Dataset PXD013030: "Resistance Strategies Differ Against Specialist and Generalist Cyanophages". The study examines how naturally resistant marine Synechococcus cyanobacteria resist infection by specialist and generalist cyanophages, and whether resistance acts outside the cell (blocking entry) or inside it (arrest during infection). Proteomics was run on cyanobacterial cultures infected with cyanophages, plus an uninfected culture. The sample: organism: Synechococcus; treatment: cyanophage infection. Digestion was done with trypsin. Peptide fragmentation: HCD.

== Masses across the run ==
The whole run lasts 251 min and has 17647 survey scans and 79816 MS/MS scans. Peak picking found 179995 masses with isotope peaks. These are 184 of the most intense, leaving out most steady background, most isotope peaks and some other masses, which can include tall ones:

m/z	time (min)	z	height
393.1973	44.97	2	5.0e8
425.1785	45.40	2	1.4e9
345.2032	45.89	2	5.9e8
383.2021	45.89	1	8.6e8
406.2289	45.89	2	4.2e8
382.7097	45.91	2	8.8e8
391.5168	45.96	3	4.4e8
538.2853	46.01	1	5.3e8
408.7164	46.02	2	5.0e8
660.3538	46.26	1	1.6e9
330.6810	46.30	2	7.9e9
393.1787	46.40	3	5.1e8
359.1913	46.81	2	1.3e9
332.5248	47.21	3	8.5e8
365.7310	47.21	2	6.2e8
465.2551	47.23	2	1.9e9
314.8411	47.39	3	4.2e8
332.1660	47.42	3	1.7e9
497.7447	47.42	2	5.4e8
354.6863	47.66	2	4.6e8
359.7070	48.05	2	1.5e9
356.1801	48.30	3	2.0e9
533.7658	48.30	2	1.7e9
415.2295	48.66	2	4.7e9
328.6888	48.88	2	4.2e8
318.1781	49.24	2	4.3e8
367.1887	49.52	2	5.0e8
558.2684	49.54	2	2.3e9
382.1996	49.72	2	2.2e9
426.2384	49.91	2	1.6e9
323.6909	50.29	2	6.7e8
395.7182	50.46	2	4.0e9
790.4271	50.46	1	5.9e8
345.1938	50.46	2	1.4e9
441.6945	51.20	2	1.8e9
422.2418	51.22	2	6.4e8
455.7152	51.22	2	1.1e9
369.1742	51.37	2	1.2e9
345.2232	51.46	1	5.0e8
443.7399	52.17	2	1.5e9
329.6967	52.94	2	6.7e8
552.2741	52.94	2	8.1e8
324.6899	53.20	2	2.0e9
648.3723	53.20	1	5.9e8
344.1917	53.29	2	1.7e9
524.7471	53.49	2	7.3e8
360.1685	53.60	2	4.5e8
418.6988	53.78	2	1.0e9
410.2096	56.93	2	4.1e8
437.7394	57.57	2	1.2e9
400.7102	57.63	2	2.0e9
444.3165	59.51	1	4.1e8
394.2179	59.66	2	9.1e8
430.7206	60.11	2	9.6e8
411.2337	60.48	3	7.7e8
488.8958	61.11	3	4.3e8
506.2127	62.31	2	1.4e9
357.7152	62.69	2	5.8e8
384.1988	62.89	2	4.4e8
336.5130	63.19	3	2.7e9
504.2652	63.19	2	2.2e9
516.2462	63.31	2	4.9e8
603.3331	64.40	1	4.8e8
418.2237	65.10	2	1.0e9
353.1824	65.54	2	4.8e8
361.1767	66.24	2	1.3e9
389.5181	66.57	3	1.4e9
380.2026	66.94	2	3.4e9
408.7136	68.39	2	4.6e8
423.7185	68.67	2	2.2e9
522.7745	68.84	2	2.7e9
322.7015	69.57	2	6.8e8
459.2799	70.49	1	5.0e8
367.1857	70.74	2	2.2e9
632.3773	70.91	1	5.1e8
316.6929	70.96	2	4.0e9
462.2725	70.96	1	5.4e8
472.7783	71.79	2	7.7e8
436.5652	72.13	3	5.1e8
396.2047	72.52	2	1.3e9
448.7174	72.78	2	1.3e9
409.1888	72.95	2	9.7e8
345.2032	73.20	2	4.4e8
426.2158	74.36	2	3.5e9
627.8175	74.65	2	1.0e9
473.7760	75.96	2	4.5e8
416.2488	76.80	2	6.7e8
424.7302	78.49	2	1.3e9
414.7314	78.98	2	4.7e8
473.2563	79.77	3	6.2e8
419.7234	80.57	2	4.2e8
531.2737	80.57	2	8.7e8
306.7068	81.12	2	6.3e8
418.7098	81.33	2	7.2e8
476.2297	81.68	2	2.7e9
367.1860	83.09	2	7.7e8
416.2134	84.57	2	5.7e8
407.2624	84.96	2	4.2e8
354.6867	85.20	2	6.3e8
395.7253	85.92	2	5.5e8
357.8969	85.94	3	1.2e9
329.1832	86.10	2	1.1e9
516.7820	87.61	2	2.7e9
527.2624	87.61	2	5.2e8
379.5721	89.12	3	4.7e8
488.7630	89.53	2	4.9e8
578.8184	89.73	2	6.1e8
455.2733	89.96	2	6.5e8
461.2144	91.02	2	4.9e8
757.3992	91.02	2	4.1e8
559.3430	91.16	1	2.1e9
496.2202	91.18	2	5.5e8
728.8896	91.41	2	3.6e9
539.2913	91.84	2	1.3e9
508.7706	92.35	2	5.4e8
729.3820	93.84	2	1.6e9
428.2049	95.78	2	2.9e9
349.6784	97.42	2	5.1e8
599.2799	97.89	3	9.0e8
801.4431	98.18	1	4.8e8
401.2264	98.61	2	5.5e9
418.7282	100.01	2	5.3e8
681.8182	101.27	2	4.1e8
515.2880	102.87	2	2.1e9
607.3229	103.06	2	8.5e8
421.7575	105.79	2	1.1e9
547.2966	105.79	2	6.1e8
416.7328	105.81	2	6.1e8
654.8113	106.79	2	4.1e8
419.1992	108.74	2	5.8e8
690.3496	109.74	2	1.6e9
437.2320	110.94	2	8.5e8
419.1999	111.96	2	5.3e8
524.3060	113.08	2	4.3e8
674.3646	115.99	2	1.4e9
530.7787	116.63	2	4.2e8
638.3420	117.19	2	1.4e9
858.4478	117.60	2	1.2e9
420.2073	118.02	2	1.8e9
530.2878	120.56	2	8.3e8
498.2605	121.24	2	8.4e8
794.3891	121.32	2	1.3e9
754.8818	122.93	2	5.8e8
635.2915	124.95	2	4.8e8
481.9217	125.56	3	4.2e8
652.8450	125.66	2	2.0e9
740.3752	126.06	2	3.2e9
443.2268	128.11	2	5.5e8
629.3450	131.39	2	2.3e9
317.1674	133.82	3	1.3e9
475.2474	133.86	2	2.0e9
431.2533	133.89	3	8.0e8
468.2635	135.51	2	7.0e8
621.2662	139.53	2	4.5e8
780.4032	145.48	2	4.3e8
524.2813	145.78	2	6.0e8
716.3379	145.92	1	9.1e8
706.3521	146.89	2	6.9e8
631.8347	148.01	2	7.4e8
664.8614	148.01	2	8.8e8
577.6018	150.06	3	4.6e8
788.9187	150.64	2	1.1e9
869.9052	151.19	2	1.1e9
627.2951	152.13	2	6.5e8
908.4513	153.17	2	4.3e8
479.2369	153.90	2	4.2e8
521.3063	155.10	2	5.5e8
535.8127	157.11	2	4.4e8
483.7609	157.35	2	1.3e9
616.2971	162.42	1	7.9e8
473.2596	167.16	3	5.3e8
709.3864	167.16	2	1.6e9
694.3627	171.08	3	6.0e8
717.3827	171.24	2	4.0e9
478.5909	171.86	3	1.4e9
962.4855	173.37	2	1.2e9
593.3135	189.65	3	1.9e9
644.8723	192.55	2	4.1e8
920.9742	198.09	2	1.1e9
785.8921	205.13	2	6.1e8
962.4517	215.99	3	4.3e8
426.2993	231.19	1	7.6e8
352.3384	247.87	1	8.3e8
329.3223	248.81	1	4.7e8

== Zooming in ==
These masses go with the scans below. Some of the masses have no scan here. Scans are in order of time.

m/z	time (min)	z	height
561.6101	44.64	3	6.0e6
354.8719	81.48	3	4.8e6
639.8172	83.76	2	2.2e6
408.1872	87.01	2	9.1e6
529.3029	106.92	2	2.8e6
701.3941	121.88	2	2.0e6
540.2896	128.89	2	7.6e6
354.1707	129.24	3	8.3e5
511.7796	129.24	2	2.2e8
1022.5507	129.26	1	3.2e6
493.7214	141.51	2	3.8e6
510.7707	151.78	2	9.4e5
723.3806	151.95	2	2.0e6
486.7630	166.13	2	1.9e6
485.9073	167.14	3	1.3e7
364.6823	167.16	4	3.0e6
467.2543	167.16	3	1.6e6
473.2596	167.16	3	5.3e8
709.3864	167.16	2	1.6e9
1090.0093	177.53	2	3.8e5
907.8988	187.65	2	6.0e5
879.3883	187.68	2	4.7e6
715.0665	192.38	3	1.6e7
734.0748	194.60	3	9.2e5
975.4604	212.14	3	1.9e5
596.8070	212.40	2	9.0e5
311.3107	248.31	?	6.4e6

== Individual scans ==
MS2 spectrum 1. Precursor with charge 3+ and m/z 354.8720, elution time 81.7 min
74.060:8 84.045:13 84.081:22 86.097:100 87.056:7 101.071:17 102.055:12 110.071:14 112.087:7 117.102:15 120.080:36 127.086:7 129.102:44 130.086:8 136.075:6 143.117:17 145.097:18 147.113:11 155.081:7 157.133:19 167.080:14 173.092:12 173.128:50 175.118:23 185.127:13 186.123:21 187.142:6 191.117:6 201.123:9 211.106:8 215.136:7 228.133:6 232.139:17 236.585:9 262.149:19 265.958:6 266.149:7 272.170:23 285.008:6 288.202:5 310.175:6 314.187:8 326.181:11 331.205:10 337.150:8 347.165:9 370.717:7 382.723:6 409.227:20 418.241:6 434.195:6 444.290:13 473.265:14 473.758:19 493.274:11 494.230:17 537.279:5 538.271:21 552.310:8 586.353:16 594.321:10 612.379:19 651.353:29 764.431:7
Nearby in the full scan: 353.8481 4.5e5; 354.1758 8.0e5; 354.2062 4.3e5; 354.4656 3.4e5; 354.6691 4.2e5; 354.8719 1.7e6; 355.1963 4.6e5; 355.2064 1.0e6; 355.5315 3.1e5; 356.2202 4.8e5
Best candidate: VQALLEHPR
Assignment confidence: confident
Ion assignments: 175.118: y1, 272.170: y2, 409.227: y3, 538.271: y4, 651.353: y5, 326.181: y5++, 764.431: y6, 382.723: y6++, 418.241: y7++, 228.133: b2, 473.265: y8-H2O++, 473.758: y8-NH3++, 211.106: b2-NH3, 493.274: internal-LLEH, 84.045: E-H2O immonium, 86.097: L/I immonium, 101.071: Q immonium, 102.055: E immonium, 110.071: H immonium, 112.087: R-NH3 immonium

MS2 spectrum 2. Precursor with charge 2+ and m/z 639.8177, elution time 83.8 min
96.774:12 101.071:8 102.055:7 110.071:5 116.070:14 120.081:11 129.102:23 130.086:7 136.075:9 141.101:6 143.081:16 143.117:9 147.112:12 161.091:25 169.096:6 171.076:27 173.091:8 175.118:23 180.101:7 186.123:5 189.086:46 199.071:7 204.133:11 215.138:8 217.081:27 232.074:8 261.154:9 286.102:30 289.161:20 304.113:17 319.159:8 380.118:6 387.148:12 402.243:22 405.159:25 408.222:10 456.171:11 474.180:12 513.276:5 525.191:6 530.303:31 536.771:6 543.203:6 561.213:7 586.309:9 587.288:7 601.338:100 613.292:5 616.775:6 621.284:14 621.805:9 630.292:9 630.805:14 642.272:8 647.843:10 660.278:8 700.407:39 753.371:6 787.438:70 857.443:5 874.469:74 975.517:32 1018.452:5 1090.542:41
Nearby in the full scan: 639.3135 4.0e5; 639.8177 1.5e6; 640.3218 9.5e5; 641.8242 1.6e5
Best candidate: STDTSSVAQLNR
Assignment confidence: confident
Ion assignments: 175.118: y1, 289.161: y2, 402.243: y3, 530.303: y4, 601.338: y5, 700.407: y6, 787.438: y7, 874.469: y8, 975.517: y9, 1090.542: y10, 189.086: b2, 304.113: b3, 405.159: b4, 513.276: y4-NH3, 857.443: y8-NH3, 536.771: y10-H2O++, 587.288: y11-H2O++, 171.076: b2-H2O, 286.102: b3-H2O, 387.148: b4-H2O, 474.180: b5-H2O, 561.213: b6-H2O, 660.278: b7-H2O, 161.091: a2, 630.805: precursor-H2O++, 199.071: internal-TD-H2O, 217.081: internal-TD, 101.071: Q immonium

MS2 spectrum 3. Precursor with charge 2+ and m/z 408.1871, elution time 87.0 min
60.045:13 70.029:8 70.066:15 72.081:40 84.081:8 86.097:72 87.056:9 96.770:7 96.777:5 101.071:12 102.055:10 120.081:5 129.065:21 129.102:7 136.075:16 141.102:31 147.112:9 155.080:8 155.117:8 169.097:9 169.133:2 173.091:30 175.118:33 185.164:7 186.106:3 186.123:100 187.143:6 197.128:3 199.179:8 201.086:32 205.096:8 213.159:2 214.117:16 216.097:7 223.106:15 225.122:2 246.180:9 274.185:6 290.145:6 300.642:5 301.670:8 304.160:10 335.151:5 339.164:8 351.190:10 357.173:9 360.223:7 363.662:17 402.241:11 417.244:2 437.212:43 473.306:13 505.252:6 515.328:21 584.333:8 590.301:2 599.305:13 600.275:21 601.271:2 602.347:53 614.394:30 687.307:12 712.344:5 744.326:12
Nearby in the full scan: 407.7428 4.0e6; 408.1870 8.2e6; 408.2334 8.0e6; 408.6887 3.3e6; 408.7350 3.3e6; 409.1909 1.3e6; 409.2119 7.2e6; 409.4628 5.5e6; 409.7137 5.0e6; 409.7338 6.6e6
Best candidate: AGSYFDR
Assignment confidence: confident
Ion assignments: 175.118: y1, 290.145: y2, 437.212: y3, 600.275: y4, 300.642: y4++, 687.307: y5, 744.326: y6, 129.065: b2, 216.097: b3, 335.151: y5-H2O++, 363.662: y6-H2O++, 101.071: a2, 60.045: S immonium, 120.081: F immonium, 136.075: Y immonium

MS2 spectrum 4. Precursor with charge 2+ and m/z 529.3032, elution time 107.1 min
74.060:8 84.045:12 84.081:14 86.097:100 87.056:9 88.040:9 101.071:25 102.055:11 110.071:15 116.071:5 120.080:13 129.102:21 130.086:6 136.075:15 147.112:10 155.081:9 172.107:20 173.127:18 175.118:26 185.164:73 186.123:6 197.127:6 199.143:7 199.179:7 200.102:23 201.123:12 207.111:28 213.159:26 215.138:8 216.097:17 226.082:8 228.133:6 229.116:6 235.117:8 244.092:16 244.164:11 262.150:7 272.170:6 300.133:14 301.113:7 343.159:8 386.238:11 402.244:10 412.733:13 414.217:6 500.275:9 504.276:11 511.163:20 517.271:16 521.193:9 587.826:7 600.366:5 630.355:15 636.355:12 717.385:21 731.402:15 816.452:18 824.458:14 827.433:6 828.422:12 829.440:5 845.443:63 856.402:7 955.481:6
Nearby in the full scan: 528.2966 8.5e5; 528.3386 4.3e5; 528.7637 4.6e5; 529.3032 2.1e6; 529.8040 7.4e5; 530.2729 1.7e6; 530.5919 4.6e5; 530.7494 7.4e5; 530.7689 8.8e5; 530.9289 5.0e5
Best candidate: LVNTLDQVR
Assignment confidence: confident
Ion assignments: 175.118: y1, 402.244: y3, 517.271: y4, 630.355: y5, 731.402: y6, 845.443: y7, 213.159: b2, 827.433: y7-H2O, 828.422: y7-NH3, 414.217: y7-H2O++, 185.164: a2, 343.159: internal-DQV, 74.060: T immonium, 84.045: Q-NH3 immonium, 86.097: L/I immonium, 87.056: N immonium, 88.040: D immonium, 101.071: Q immonium

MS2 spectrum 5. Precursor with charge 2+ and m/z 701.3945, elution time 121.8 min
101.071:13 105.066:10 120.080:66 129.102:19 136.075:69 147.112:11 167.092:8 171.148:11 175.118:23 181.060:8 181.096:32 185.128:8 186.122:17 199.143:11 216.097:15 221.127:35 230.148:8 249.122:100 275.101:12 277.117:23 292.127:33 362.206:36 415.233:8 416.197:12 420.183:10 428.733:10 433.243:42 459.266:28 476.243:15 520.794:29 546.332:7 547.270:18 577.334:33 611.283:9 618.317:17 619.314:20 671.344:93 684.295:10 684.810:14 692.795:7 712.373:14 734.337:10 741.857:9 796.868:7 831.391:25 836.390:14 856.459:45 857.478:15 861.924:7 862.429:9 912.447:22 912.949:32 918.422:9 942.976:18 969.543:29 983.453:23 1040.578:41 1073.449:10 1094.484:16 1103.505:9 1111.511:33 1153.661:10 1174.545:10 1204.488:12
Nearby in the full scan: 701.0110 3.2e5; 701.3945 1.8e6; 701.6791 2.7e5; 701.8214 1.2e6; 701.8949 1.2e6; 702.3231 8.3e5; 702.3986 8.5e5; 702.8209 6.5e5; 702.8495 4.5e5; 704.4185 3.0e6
Best candidate: unknown

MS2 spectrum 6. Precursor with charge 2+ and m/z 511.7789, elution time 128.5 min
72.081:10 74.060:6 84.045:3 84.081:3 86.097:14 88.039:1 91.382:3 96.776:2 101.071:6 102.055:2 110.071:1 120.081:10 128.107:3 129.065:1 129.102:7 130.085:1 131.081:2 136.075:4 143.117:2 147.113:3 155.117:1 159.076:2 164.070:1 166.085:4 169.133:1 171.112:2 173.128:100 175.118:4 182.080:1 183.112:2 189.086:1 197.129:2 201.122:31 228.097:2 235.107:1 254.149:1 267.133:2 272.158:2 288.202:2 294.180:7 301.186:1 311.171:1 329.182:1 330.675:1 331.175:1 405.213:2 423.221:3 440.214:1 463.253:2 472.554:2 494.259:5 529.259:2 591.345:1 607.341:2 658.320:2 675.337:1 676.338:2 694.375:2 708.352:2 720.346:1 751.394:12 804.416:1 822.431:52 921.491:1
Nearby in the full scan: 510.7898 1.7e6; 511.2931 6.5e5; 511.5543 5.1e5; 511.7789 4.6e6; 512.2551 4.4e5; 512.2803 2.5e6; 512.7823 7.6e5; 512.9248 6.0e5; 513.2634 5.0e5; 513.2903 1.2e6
Best candidate: TVAGSIAEFK
Assignment confidence: confident
Ion assignments: 147.113: y1, 294.180: y2, 423.221: y3, 494.259: y4, 607.341: y5, 694.375: y6, 751.394: y7, 822.431: y8, 921.491: y9, 201.122: b2, 272.158: b3, 329.182: b4, 129.102: y1-H2O, 130.085: y1-NH3, 405.213: y3-H2O, 804.416: y8-H2O, 183.112: b2-H2O, 254.149: b3-H2O, 311.171: b4-H2O, 74.060: a1, 173.128: a2, 301.186: a4, 101.071: internal-AG-CO, 129.065: internal-AG, 143.117: internal-VA-CO, 171.112: internal-VA, 72.081: V immonium, 84.045: E-H2O immonium, 84.081: K-NH3 immonium, 86.097: L/I immonium, 102.055: E immonium, 120.081: F immonium

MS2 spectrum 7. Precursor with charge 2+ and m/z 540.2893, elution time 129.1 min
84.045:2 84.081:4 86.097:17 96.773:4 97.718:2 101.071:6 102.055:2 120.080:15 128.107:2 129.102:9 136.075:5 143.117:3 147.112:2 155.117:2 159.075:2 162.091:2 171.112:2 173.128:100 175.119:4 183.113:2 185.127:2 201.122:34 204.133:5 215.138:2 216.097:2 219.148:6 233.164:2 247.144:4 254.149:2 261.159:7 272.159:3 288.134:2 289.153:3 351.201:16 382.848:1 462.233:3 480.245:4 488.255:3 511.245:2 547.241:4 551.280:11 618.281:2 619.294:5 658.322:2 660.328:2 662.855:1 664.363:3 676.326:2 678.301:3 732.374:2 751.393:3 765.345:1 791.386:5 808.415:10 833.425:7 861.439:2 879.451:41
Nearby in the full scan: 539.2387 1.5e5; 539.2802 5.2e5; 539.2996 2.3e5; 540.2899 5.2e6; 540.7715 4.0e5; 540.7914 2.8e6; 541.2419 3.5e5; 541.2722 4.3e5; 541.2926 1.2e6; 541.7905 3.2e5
Best candidate: TVAGSIAEFK[Carbamidomethyl]
Assignment confidence: tentative
Other possibilities: TVAGSIAE[Carbamidomethyl]FK (doubtful)
These differ only in where the modification sits.
Ion assignments (top candidate): 204.133: y1, 351.201: y2, 480.245: y3, 551.280: y4, 664.363: y5, 751.393: y6, 808.415: y7, 879.451: y8, 201.122: b2, 272.159: b3, 462.233: y3-H2O, 791.386: y7-NH3, 861.439: y8-H2O, 183.113: b2-H2O, 254.149: b3-H2O, 173.128: a2, 143.117: internal-VA-CO, 171.112: internal-VA, 185.127: internal-IA, 216.097: internal-AGS, 84.045: E-H2O immonium, 86.097: L/I immonium, 102.055: E immonium, 120.080: F immonium

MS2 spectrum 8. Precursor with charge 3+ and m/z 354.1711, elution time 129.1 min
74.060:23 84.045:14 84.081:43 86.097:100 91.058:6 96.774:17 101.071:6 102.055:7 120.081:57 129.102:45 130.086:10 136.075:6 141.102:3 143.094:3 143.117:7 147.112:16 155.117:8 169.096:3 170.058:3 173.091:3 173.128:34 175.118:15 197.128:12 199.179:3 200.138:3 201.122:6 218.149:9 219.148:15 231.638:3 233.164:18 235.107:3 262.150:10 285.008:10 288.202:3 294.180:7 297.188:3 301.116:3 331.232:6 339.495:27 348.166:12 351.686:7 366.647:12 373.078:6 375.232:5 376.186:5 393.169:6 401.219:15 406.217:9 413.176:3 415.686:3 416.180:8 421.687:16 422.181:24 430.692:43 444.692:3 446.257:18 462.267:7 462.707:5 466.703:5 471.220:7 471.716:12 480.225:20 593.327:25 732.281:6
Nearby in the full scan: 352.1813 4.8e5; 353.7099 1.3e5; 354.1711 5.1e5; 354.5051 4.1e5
Best candidate: no reliable match

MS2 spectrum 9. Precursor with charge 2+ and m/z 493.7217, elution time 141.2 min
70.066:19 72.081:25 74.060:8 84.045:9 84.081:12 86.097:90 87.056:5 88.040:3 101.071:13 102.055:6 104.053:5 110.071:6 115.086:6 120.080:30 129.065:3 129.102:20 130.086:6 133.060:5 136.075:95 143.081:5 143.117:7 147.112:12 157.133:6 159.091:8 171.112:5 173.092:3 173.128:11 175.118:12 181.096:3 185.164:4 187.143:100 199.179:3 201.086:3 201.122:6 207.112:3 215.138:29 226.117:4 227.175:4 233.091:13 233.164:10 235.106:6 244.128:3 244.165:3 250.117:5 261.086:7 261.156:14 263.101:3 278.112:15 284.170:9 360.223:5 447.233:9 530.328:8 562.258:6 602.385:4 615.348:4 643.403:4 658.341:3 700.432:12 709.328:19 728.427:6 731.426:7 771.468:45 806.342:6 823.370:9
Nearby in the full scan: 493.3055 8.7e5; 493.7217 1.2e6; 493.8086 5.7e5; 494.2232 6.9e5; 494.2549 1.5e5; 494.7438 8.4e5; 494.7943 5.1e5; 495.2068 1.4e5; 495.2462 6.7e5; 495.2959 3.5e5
Best candidate: YNFDWNK
Assignment confidence: confident
Ion assignments: 147.112: y1, 261.156: y2, 447.233: y3, 562.258: y4, 709.328: y5, 823.370: y6, 278.112: b2, 129.102: y1-H2O, 130.086: y1-NH3, 244.128: y2-NH3, 806.342: y6-NH3, 261.086: b2-NH3, 250.117: a2, 84.081: K-NH3 immonium, 87.056: N immonium, 88.040: D immonium, 120.080: F immonium, 136.075: Y immonium, 159.091: W immonium

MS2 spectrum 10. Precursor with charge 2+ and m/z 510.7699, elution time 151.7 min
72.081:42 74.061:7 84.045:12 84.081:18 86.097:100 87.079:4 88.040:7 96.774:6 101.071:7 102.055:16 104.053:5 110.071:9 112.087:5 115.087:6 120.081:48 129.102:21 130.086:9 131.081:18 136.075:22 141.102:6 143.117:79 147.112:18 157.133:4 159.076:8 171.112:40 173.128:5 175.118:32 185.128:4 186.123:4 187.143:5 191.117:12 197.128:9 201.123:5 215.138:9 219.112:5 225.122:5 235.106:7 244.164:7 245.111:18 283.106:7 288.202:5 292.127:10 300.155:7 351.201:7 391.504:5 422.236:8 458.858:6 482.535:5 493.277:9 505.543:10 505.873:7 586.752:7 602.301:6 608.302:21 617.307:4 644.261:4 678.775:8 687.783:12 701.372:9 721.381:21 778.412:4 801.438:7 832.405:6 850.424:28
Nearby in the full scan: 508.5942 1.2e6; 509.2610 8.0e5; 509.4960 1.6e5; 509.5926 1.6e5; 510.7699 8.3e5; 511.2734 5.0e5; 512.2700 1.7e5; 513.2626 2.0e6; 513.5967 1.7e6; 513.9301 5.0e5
Best candidate: GLELDAAGFK
Assignment confidence: confident
Ion assignments: 147.112: y1, 351.201: y3, 422.236: y4, 493.277: y5, 608.302: y6, 721.381: y7, 850.424: y8, 171.112: b2, 300.155: b3, 129.102: y1-H2O, 130.086: y1-NH3, 832.405: y8-H2O, 143.117: a2, 84.045: E-H2O immonium, 84.081: K-NH3 immonium, 86.097: L/I immonium, 88.040: D immonium, 102.055: E immonium, 120.081: F immonium

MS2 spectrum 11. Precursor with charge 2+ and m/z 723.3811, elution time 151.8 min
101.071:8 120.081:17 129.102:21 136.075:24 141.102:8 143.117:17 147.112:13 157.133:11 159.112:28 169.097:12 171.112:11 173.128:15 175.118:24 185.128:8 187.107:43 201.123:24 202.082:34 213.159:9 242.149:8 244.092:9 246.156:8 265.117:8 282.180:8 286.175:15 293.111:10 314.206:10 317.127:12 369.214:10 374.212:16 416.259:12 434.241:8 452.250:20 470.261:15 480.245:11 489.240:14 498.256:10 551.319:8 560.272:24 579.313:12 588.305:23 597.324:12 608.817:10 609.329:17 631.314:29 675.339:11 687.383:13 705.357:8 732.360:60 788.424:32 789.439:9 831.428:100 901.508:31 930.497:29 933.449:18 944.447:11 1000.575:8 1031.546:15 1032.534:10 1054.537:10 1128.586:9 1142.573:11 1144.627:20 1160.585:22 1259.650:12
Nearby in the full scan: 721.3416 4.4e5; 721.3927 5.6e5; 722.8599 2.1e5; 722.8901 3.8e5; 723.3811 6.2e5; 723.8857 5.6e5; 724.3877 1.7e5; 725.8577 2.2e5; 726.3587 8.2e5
Best candidate: SVVT[Formyl]TVVTAADAAGR
Assignment confidence: leaning
Other possibilities: SVVTT[Formyl]VVTAADAAGR (doubtful)
These differ only in where the modification sits.
Ion assignments (top candidate): 175.118: y1, 374.212: y4, 489.240: y5, 560.272: y6, 631.314: y7, 732.360: y8, 831.428: y9, 930.497: y10, 1031.546: y11, 1160.585: y12, 1259.650: y13, 187.107: b2, 286.175: b3, 1142.573: y12-H2O, 169.097: b2-H2O, 498.256: b5-H2O, 597.324: b6-H2O, 1054.537: b11-H2O, 159.112: a2, 173.128: internal-TV-CO, 201.123: internal-TV

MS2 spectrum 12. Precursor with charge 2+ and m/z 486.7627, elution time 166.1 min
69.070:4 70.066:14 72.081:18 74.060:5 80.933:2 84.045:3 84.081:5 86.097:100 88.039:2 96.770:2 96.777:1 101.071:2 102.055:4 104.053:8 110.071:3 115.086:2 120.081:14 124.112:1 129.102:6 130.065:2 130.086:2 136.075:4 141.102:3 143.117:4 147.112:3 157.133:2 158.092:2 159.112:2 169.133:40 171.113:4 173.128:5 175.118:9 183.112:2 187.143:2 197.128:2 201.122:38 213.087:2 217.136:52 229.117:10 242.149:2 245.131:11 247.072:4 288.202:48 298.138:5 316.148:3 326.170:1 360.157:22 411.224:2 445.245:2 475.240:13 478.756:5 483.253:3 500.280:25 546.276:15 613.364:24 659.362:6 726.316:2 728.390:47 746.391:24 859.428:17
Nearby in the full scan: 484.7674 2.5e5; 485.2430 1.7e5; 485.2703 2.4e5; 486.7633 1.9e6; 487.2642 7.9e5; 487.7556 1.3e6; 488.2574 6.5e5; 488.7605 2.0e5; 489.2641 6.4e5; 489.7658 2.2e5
Best candidate: IMDLPDLR
Assignment confidence: confident
Ion assignments: 175.118: y1, 288.202: y2, 500.280: y4, 613.364: y5, 728.390: y6, 859.428: y7, 245.131: b2, 360.157: b3, 158.092: y1-NH3, 483.253: y4-NH3, 217.136: a2, 201.122: internal-DL-CO, 213.087: internal-PD, 229.117: internal-DL, 247.072: internal-MD, 326.170: internal-DLP, 70.066: P immonium, 86.097: L/I immonium, 88.039: D immonium, 104.053: M immonium

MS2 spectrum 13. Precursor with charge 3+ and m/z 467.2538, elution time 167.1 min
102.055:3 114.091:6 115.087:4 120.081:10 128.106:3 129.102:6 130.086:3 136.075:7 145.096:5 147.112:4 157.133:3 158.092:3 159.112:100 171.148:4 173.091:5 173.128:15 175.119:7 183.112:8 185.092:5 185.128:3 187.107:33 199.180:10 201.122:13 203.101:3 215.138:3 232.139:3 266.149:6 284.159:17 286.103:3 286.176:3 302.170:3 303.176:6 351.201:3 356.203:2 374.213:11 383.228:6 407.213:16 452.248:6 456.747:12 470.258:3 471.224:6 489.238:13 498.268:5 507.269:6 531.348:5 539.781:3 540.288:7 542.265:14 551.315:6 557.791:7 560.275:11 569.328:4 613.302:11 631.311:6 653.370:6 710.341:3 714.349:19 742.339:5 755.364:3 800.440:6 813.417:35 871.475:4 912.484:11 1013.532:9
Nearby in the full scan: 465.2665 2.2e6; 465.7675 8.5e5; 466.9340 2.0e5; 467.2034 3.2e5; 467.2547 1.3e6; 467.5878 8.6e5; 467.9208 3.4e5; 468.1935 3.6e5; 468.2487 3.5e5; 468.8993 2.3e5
Best candidate: no confident match

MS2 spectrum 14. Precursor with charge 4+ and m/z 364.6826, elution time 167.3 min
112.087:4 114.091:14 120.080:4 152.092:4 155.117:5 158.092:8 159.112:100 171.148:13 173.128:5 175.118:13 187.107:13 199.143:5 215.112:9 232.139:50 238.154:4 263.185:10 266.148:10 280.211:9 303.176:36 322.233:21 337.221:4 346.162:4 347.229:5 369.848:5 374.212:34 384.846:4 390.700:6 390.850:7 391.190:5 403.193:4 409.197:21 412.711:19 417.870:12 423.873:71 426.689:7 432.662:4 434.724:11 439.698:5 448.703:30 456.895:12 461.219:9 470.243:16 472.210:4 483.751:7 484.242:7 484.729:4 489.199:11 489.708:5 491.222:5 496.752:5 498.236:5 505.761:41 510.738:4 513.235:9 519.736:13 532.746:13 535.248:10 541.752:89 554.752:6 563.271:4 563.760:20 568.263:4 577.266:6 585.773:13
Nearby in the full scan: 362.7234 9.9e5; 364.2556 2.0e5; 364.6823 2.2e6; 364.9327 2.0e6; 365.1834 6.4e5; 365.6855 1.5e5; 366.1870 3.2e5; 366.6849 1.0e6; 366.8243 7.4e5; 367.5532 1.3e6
Best candidate: SVVTTVVTAADAAGR + a calcium ion in place of two protons (+37.947 Da) (site open)
Assignment confidence: fairly confident
Ion assignments: 175.118: y1, 232.139: y2, 303.176: y3, 152.092: y3++, 374.212: y4, 484.729: y10++, 535.248: y11++, 585.773: y12++, 187.107: b2, 158.092: y1-NH3, 215.112: y2-NH3, 159.112: a2, 112.087: R-NH3 immonium

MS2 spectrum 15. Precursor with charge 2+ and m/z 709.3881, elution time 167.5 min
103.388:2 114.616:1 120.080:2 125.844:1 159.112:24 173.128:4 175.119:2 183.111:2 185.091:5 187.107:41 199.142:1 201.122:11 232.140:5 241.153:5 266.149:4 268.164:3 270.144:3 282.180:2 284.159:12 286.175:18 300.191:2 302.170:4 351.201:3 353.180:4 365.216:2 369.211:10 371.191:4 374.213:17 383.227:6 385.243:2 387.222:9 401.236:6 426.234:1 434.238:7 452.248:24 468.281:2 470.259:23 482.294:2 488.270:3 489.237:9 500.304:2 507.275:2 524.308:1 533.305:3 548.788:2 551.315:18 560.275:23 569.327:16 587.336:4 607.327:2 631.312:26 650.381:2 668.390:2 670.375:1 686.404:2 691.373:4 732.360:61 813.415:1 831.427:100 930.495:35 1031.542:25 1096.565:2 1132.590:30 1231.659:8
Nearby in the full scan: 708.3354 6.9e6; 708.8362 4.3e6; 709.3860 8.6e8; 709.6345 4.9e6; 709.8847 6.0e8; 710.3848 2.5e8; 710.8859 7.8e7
Compared with scan 14, the neutral mass is about 37.94 Da lighter. Shared peaks include scan 14's b2, y1, y2 and y4.
Best candidate: SVVTTVVTAADAAGR
Assignment confidence: confident
Ion assignments: 175.119: y1, 232.140: y2, 374.213: y4, 489.237: y5, 560.275: y6, 631.312: y7, 732.360: y8, 831.427: y9, 930.495: y10, 1031.542: y11, 1132.590: y12, 1231.659: y13, 187.107: b2, 286.175: b3, 387.222: b4, 488.270: b5, 587.336: b6, 686.404: b7, 813.415: y9-H2O, 507.275: y11-H2O++, 607.327: y13-H2O++, 268.164: b3-H2O, 369.211: b4-H2O, 470.259: b5-H2O, 569.327: b6-H2O, 668.390: b7-H2O, 159.112: a2, 173.128: internal-VT-CO, 183.111: internal-VT-H2O, 199.142: internal-VV, 201.122: internal-VT, 282.180: internal-VVT-H2O, 284.159: internal-VTT-H2O, 300.191: internal-VVT, 302.170: internal-VTT, 401.236: internal-VVTT

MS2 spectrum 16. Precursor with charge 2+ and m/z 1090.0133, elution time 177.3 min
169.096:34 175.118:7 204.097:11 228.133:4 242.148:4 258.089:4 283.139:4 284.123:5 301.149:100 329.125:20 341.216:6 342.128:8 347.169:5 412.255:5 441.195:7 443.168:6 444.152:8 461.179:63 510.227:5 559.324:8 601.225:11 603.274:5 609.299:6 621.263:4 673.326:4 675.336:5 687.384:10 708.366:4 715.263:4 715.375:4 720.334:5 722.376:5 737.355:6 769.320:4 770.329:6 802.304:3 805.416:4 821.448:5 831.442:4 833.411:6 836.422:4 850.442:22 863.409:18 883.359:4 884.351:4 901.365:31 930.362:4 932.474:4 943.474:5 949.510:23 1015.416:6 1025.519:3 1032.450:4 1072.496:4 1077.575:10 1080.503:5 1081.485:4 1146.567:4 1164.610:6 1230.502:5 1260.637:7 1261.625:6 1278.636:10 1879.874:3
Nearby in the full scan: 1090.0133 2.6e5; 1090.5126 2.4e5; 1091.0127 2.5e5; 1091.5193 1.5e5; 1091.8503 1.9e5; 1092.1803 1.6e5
Best candidate: VLQAFQYVQSNPDEVC[Carbamidomethyl]PAN
Assignment confidence: confident
Ion assignments: 204.097: y2, 301.149: y3, 461.179: y4, 901.365: y8, 1015.416: y9, 1230.502: y11, 341.216: b3, 412.255: b4, 559.324: b5, 687.384: b6, 850.442: b7, 949.510: b8, 1077.575: b9, 1164.610: b10, 1278.636: b11, 283.139: y3-H2O, 284.123: y3-NH3, 443.168: y4-H2O, 444.152: y4-NH3, 883.359: y8-H2O, 884.351: y8-NH3, 833.411: b7-NH3, 932.474: b8-NH3, 1260.637: b11-H2O, 1261.625: b11-NH3, 1081.485: precursor-NH3++, 169.096: internal-PA, 228.133: internal-VQ, 242.148: internal-LQ, 258.089: internal-C[Carbamidomethyl]P, 329.125: internal-C[Carbamidomethyl]PA, 342.128: internal-PDE, 347.169: internal-QAF, 441.195: internal-PDEV, 601.225: internal-PDEVC[Carbamidomethyl]

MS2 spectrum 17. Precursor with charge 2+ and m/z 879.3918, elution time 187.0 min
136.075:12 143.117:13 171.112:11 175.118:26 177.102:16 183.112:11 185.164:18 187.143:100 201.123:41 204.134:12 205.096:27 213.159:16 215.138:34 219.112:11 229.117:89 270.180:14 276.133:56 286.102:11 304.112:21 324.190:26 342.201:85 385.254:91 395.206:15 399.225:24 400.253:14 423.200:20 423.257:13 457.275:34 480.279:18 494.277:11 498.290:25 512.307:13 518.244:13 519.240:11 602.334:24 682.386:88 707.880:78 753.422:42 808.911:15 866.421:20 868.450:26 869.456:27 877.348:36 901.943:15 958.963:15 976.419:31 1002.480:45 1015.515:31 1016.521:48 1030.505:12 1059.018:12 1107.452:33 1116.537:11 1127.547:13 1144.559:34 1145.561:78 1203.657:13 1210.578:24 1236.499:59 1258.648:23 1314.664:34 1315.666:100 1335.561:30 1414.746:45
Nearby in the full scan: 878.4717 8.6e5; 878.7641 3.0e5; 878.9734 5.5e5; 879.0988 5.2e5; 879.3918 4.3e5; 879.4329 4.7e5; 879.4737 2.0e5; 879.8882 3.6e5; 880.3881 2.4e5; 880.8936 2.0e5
Best candidate: GFAFVEMVNDEDEQK
Assignment confidence: fairly confident
Ion assignments: 519.240: y4, 877.348: y7, 976.419: y8, 1107.452: y9, 1236.499: y10, 1335.561: y11, 205.096: b2, 276.133: b3, 423.200: b4, 177.102: a2, 395.206: a4

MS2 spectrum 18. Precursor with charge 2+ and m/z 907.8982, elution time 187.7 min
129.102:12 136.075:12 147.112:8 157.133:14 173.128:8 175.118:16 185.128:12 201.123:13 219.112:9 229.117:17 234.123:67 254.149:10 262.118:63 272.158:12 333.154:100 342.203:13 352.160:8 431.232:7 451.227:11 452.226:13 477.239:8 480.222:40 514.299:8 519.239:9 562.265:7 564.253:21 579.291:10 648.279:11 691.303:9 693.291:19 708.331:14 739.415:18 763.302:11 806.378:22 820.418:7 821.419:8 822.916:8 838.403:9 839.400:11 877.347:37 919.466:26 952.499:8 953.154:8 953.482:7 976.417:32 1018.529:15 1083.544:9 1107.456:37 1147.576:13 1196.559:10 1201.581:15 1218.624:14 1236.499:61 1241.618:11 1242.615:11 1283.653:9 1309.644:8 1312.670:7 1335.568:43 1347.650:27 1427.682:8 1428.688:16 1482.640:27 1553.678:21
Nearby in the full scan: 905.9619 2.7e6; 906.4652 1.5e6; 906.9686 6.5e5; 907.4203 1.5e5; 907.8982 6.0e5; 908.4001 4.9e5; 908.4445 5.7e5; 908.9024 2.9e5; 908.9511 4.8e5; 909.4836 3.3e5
Relative to scan 17, this peptide measures about 57.01 Da heavier. Recurring here: that scan's y4, y7, y8, y9, y10 and y11. Moved by the same mass: scan 17's b3 to 333.154, b4 to 480.222.
Best candidate: [Carbamidomethyl]-GFAFVEMVNDEDEQK
Assignment confidence: tentative
Ion assignments: 147.112: y1, 519.239: y4, 648.279: y5, 763.302: y6, 877.347: y7, 976.417: y8, 1107.456: y9, 1236.499: y10, 1335.568: y11, 1482.640: y12, 1553.678: y13, 262.118: b2, 333.154: b3, 480.222: b4, 579.291: b5, 708.331: b6, 129.102: y1-H2O, 234.123: a2, 452.226: a4, 201.123: internal-VE-CO, 219.112: internal-FA, 229.117: internal-VE

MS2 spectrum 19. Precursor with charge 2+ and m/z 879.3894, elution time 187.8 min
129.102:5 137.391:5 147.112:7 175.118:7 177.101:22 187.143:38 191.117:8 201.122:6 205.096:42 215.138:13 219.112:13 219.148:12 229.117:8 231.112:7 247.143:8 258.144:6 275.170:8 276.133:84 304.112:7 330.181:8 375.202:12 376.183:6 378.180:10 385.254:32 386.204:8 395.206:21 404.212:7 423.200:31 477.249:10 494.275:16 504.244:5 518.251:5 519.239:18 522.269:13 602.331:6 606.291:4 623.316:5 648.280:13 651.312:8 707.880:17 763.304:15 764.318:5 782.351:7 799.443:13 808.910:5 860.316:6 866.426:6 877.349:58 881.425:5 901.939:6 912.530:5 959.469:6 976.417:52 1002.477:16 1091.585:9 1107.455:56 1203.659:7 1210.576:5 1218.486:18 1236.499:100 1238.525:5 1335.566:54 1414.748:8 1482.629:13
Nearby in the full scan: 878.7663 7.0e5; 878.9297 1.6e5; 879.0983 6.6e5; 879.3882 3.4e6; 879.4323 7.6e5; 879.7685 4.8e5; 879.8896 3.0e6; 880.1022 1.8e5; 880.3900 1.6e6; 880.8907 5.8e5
Same precursor as scan 17. Shared peaks include that scan's b3, b4, y4, y7, y8, y9, y10 and y11.
Best candidate: GFAFVEMVNDEDEQK
Assignment confidence: confident
Ion assignments: 147.112: y1, 275.170: y2, 404.212: y3, 519.239: y4, 648.280: y5, 763.304: y6, 877.349: y7, 976.417: y8, 1107.455: y9, 1236.499: y10, 1335.566: y11, 1482.629: y12, 205.096: b2, 276.133: b3, 423.200: b4, 522.269: b5, 651.312: b6, 782.351: b7, 881.425: b8, 129.102: y1-H2O, 258.144: y2-NH3, 386.204: y3-H2O, 860.316: y7-NH3, 1218.486: y10-H2O, 177.101: a2, 395.206: a4, 494.275: a5, 623.316: a6, 191.117: internal-FA-CO, 201.122: internal-VE-CO, 219.112: internal-FA, 219.148: internal-FV-CO, 229.117: internal-VE, 247.143: internal-FV, 376.183: internal-FVE

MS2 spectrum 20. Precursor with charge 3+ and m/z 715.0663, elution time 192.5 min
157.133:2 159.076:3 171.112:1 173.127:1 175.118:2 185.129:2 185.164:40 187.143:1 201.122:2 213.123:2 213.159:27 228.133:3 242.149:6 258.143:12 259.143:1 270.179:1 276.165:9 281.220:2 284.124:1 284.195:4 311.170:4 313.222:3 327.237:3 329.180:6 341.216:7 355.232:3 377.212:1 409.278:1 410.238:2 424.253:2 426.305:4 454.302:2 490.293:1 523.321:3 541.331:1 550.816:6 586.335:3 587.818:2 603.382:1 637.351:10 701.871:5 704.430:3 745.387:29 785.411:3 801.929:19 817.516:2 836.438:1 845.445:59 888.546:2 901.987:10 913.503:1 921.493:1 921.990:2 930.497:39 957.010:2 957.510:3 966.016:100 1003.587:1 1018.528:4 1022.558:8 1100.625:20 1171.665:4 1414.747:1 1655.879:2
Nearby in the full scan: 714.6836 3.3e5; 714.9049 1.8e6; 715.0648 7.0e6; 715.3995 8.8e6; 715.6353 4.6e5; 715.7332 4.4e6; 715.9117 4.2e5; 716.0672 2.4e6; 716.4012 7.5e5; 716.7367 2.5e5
Best candidate: VLAGLSISEVRPINFAAETR
Assignment confidence: confident
Ion assignments: 175.118: y1, 276.165: y2, 1018.528: y9, 587.818: y10++, 637.351: y11++, 701.871: y12++, 745.387: y13++, 801.929: y14++, 845.445: y15++, 901.987: y16++, 930.497: y17++, 966.016: y18++, 1022.558: y19++, 213.159: b2, 284.195: b3, 341.216: b4, 454.302: b5, 541.331: b6, 836.438: y15-H2O++, 921.493: y17-H2O++, 921.990: y17-NH3++, 957.010: y18-H2O++, 957.510: y18-NH3++, 523.321: b6-H2O, 185.164: a2, 313.222: a4, 426.305: a5, 157.133: internal-LA-CO, 171.112: internal-GL, 173.127: internal-LS-CO, 185.129: internal-LA, 201.122: internal-LS, 228.133: internal-IN, 242.149: internal-LAG, 355.232: internal-LAGL
Likely also present: SAVAPDALTLLTTR, 2+, precursor 714.90. Ions: 159.076: b2, 258.143: b3, 329.180: b4, 377.212: y3, 490.293: y4, 603.382: y5, 704.430: y6, 888.546: y8, 1100.625: y10, 1171.665: y11

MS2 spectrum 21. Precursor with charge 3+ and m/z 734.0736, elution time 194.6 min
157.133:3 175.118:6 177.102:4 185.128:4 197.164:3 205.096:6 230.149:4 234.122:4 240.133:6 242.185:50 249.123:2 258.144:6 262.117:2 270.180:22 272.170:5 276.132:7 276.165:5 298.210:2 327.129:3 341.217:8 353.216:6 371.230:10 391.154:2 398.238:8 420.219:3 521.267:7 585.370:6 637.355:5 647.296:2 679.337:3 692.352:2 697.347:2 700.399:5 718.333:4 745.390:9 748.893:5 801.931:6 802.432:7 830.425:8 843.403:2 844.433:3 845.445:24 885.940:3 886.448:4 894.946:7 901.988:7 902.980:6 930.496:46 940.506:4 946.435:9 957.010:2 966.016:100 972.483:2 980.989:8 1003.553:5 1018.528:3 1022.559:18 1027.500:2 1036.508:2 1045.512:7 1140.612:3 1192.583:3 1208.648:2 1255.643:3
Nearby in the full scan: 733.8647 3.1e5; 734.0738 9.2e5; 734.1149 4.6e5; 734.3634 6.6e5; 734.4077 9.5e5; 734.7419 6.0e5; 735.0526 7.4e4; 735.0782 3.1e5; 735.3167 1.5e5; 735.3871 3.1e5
Compared with scan 20, this peptide measures about 57.02 Da heavier. The peaks in common include that scan's y11++, y13++, y14++, y15++, y16++, y17++, y18++ and y19++. Moved by the same mass: scan 20's b2 to 270.180, b3 to 341.217, b4 to 398.238.
Best candidate: [Carbamidomethyl]-VLAGLSISEVRPINFAAETR
Assignment confidence: leaning
Ion assignments: 175.118: y1, 276.165: y2, 1018.528: y9, 637.355: y11++, 745.390: y13++, 801.931: y14++, 845.445: y15++, 901.988: y16++, 930.496: y17++, 966.016: y18++, 1022.559: y19++, 270.180: b2, 341.217: b3, 398.238: b4, 957.010: y18-H2O++, 242.185: a2, 157.133: internal-LA-CO, 185.128: internal-LA, 234.122: internal-NF-CO, 240.133: internal-GLS-H2O, 258.144: internal-GLS, 262.117: internal-NF, 371.230: internal-GLSI, 802.432: y14++ iso1

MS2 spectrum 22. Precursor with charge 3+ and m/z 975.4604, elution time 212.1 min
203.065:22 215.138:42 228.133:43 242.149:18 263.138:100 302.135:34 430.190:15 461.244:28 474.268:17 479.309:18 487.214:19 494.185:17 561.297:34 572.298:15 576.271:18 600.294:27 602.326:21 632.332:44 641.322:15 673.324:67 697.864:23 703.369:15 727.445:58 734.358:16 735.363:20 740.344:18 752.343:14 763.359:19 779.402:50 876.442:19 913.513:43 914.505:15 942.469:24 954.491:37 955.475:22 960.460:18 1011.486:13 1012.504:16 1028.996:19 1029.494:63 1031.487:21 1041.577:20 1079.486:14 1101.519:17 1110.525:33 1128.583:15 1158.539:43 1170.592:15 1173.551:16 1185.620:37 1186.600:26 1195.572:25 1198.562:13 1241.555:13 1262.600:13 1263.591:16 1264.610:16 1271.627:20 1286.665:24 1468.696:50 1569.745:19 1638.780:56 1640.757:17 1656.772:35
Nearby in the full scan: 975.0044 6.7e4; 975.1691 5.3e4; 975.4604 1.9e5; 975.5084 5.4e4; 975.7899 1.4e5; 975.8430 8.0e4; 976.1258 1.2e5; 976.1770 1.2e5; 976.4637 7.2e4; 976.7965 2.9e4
Best candidate: unknown

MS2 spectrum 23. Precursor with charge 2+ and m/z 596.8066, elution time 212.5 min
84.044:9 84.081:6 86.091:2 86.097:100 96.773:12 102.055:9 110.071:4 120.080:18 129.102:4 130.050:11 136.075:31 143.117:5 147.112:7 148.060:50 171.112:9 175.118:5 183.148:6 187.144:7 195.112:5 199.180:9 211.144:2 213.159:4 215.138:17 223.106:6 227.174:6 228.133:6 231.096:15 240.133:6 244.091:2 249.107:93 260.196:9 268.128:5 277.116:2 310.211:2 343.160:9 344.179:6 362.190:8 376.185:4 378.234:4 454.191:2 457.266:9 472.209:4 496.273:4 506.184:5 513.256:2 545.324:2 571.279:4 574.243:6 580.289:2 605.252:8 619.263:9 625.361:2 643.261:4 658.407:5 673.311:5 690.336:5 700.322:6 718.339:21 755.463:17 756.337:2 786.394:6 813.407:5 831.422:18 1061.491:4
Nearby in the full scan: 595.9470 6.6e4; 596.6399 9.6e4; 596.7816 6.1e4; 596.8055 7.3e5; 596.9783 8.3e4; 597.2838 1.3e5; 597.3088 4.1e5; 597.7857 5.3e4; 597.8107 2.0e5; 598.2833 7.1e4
Best candidate: LGGDEFVLLTE
Assignment confidence: confident
Ion assignments: 148.060: y1, 249.107: y2, 362.190: y3, 171.112: b2, 228.133: b3, 343.160: b4, 472.209: b5, 619.263: b6, 718.339: b7, 831.422: b8, 130.050: y1-H2O, 231.096: y2-H2O, 344.179: y3-H2O, 457.266: y4-H2O, 454.191: b5-H2O, 700.322: b7-H2O, 813.407: b8-H2O, 143.117: a2, 187.144: internal-LT-CO, 199.180: internal-LL-CO, 213.159: internal-VL, 215.138: internal-LT, 227.174: internal-LL, 277.116: internal-EF, 376.185: internal-EFV, 84.044: E-H2O immonium, 86.097: L/I immonium, 102.055: E immonium, 120.080: F immonium

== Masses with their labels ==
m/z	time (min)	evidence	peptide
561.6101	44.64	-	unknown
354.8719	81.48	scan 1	VQALLEHPR
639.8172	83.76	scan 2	STDTSSVAQLNR
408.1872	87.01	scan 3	AGSYFDR
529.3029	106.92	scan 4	LVNTLDQVR
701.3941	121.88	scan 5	unknown
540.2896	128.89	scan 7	TVAGSIAEFK[Carbamidomethyl] (only a guess)
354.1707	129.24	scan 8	unknown
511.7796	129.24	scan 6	TVAGSIAEFK
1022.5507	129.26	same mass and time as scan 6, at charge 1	TVAGSIAEFK
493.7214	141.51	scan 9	YNFDWNK
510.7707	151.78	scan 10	GLELDAAGFK
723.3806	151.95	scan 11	SVVT[Formyl]TVVTAADAAGR (site uncertain)
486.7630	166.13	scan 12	IMDLPDLR
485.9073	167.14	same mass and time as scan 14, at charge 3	SVVTTVVTAADAAGR, carrying a calcium ion in place of two protons (+37.947 Da) at an undetermined site
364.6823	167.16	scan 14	SVVTTVVTAADAAGR with a calcium ion in place of two protons (+37.947 Da); the site is not settled
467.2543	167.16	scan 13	unknown
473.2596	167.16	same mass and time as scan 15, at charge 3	SVVTTVVTAADAAGR
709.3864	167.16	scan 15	SVVTTVVTAADAAGR
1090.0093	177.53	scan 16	VLQAFQYVQSNPDEVC[Carbamidomethyl]PAN
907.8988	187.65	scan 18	[Carbamidomethyl]-GFAFVEMVNDEDEQK (uncertain)
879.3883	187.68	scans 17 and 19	GFAFVEMVNDEDEQK
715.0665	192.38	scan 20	VLAGLSISEVRPINFAAETR
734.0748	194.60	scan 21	[Carbamidomethyl]-VLAGLSISEVRPINFAAETR (uncertain)
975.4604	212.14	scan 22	unknown
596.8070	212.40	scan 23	LGGDEFVLLTE
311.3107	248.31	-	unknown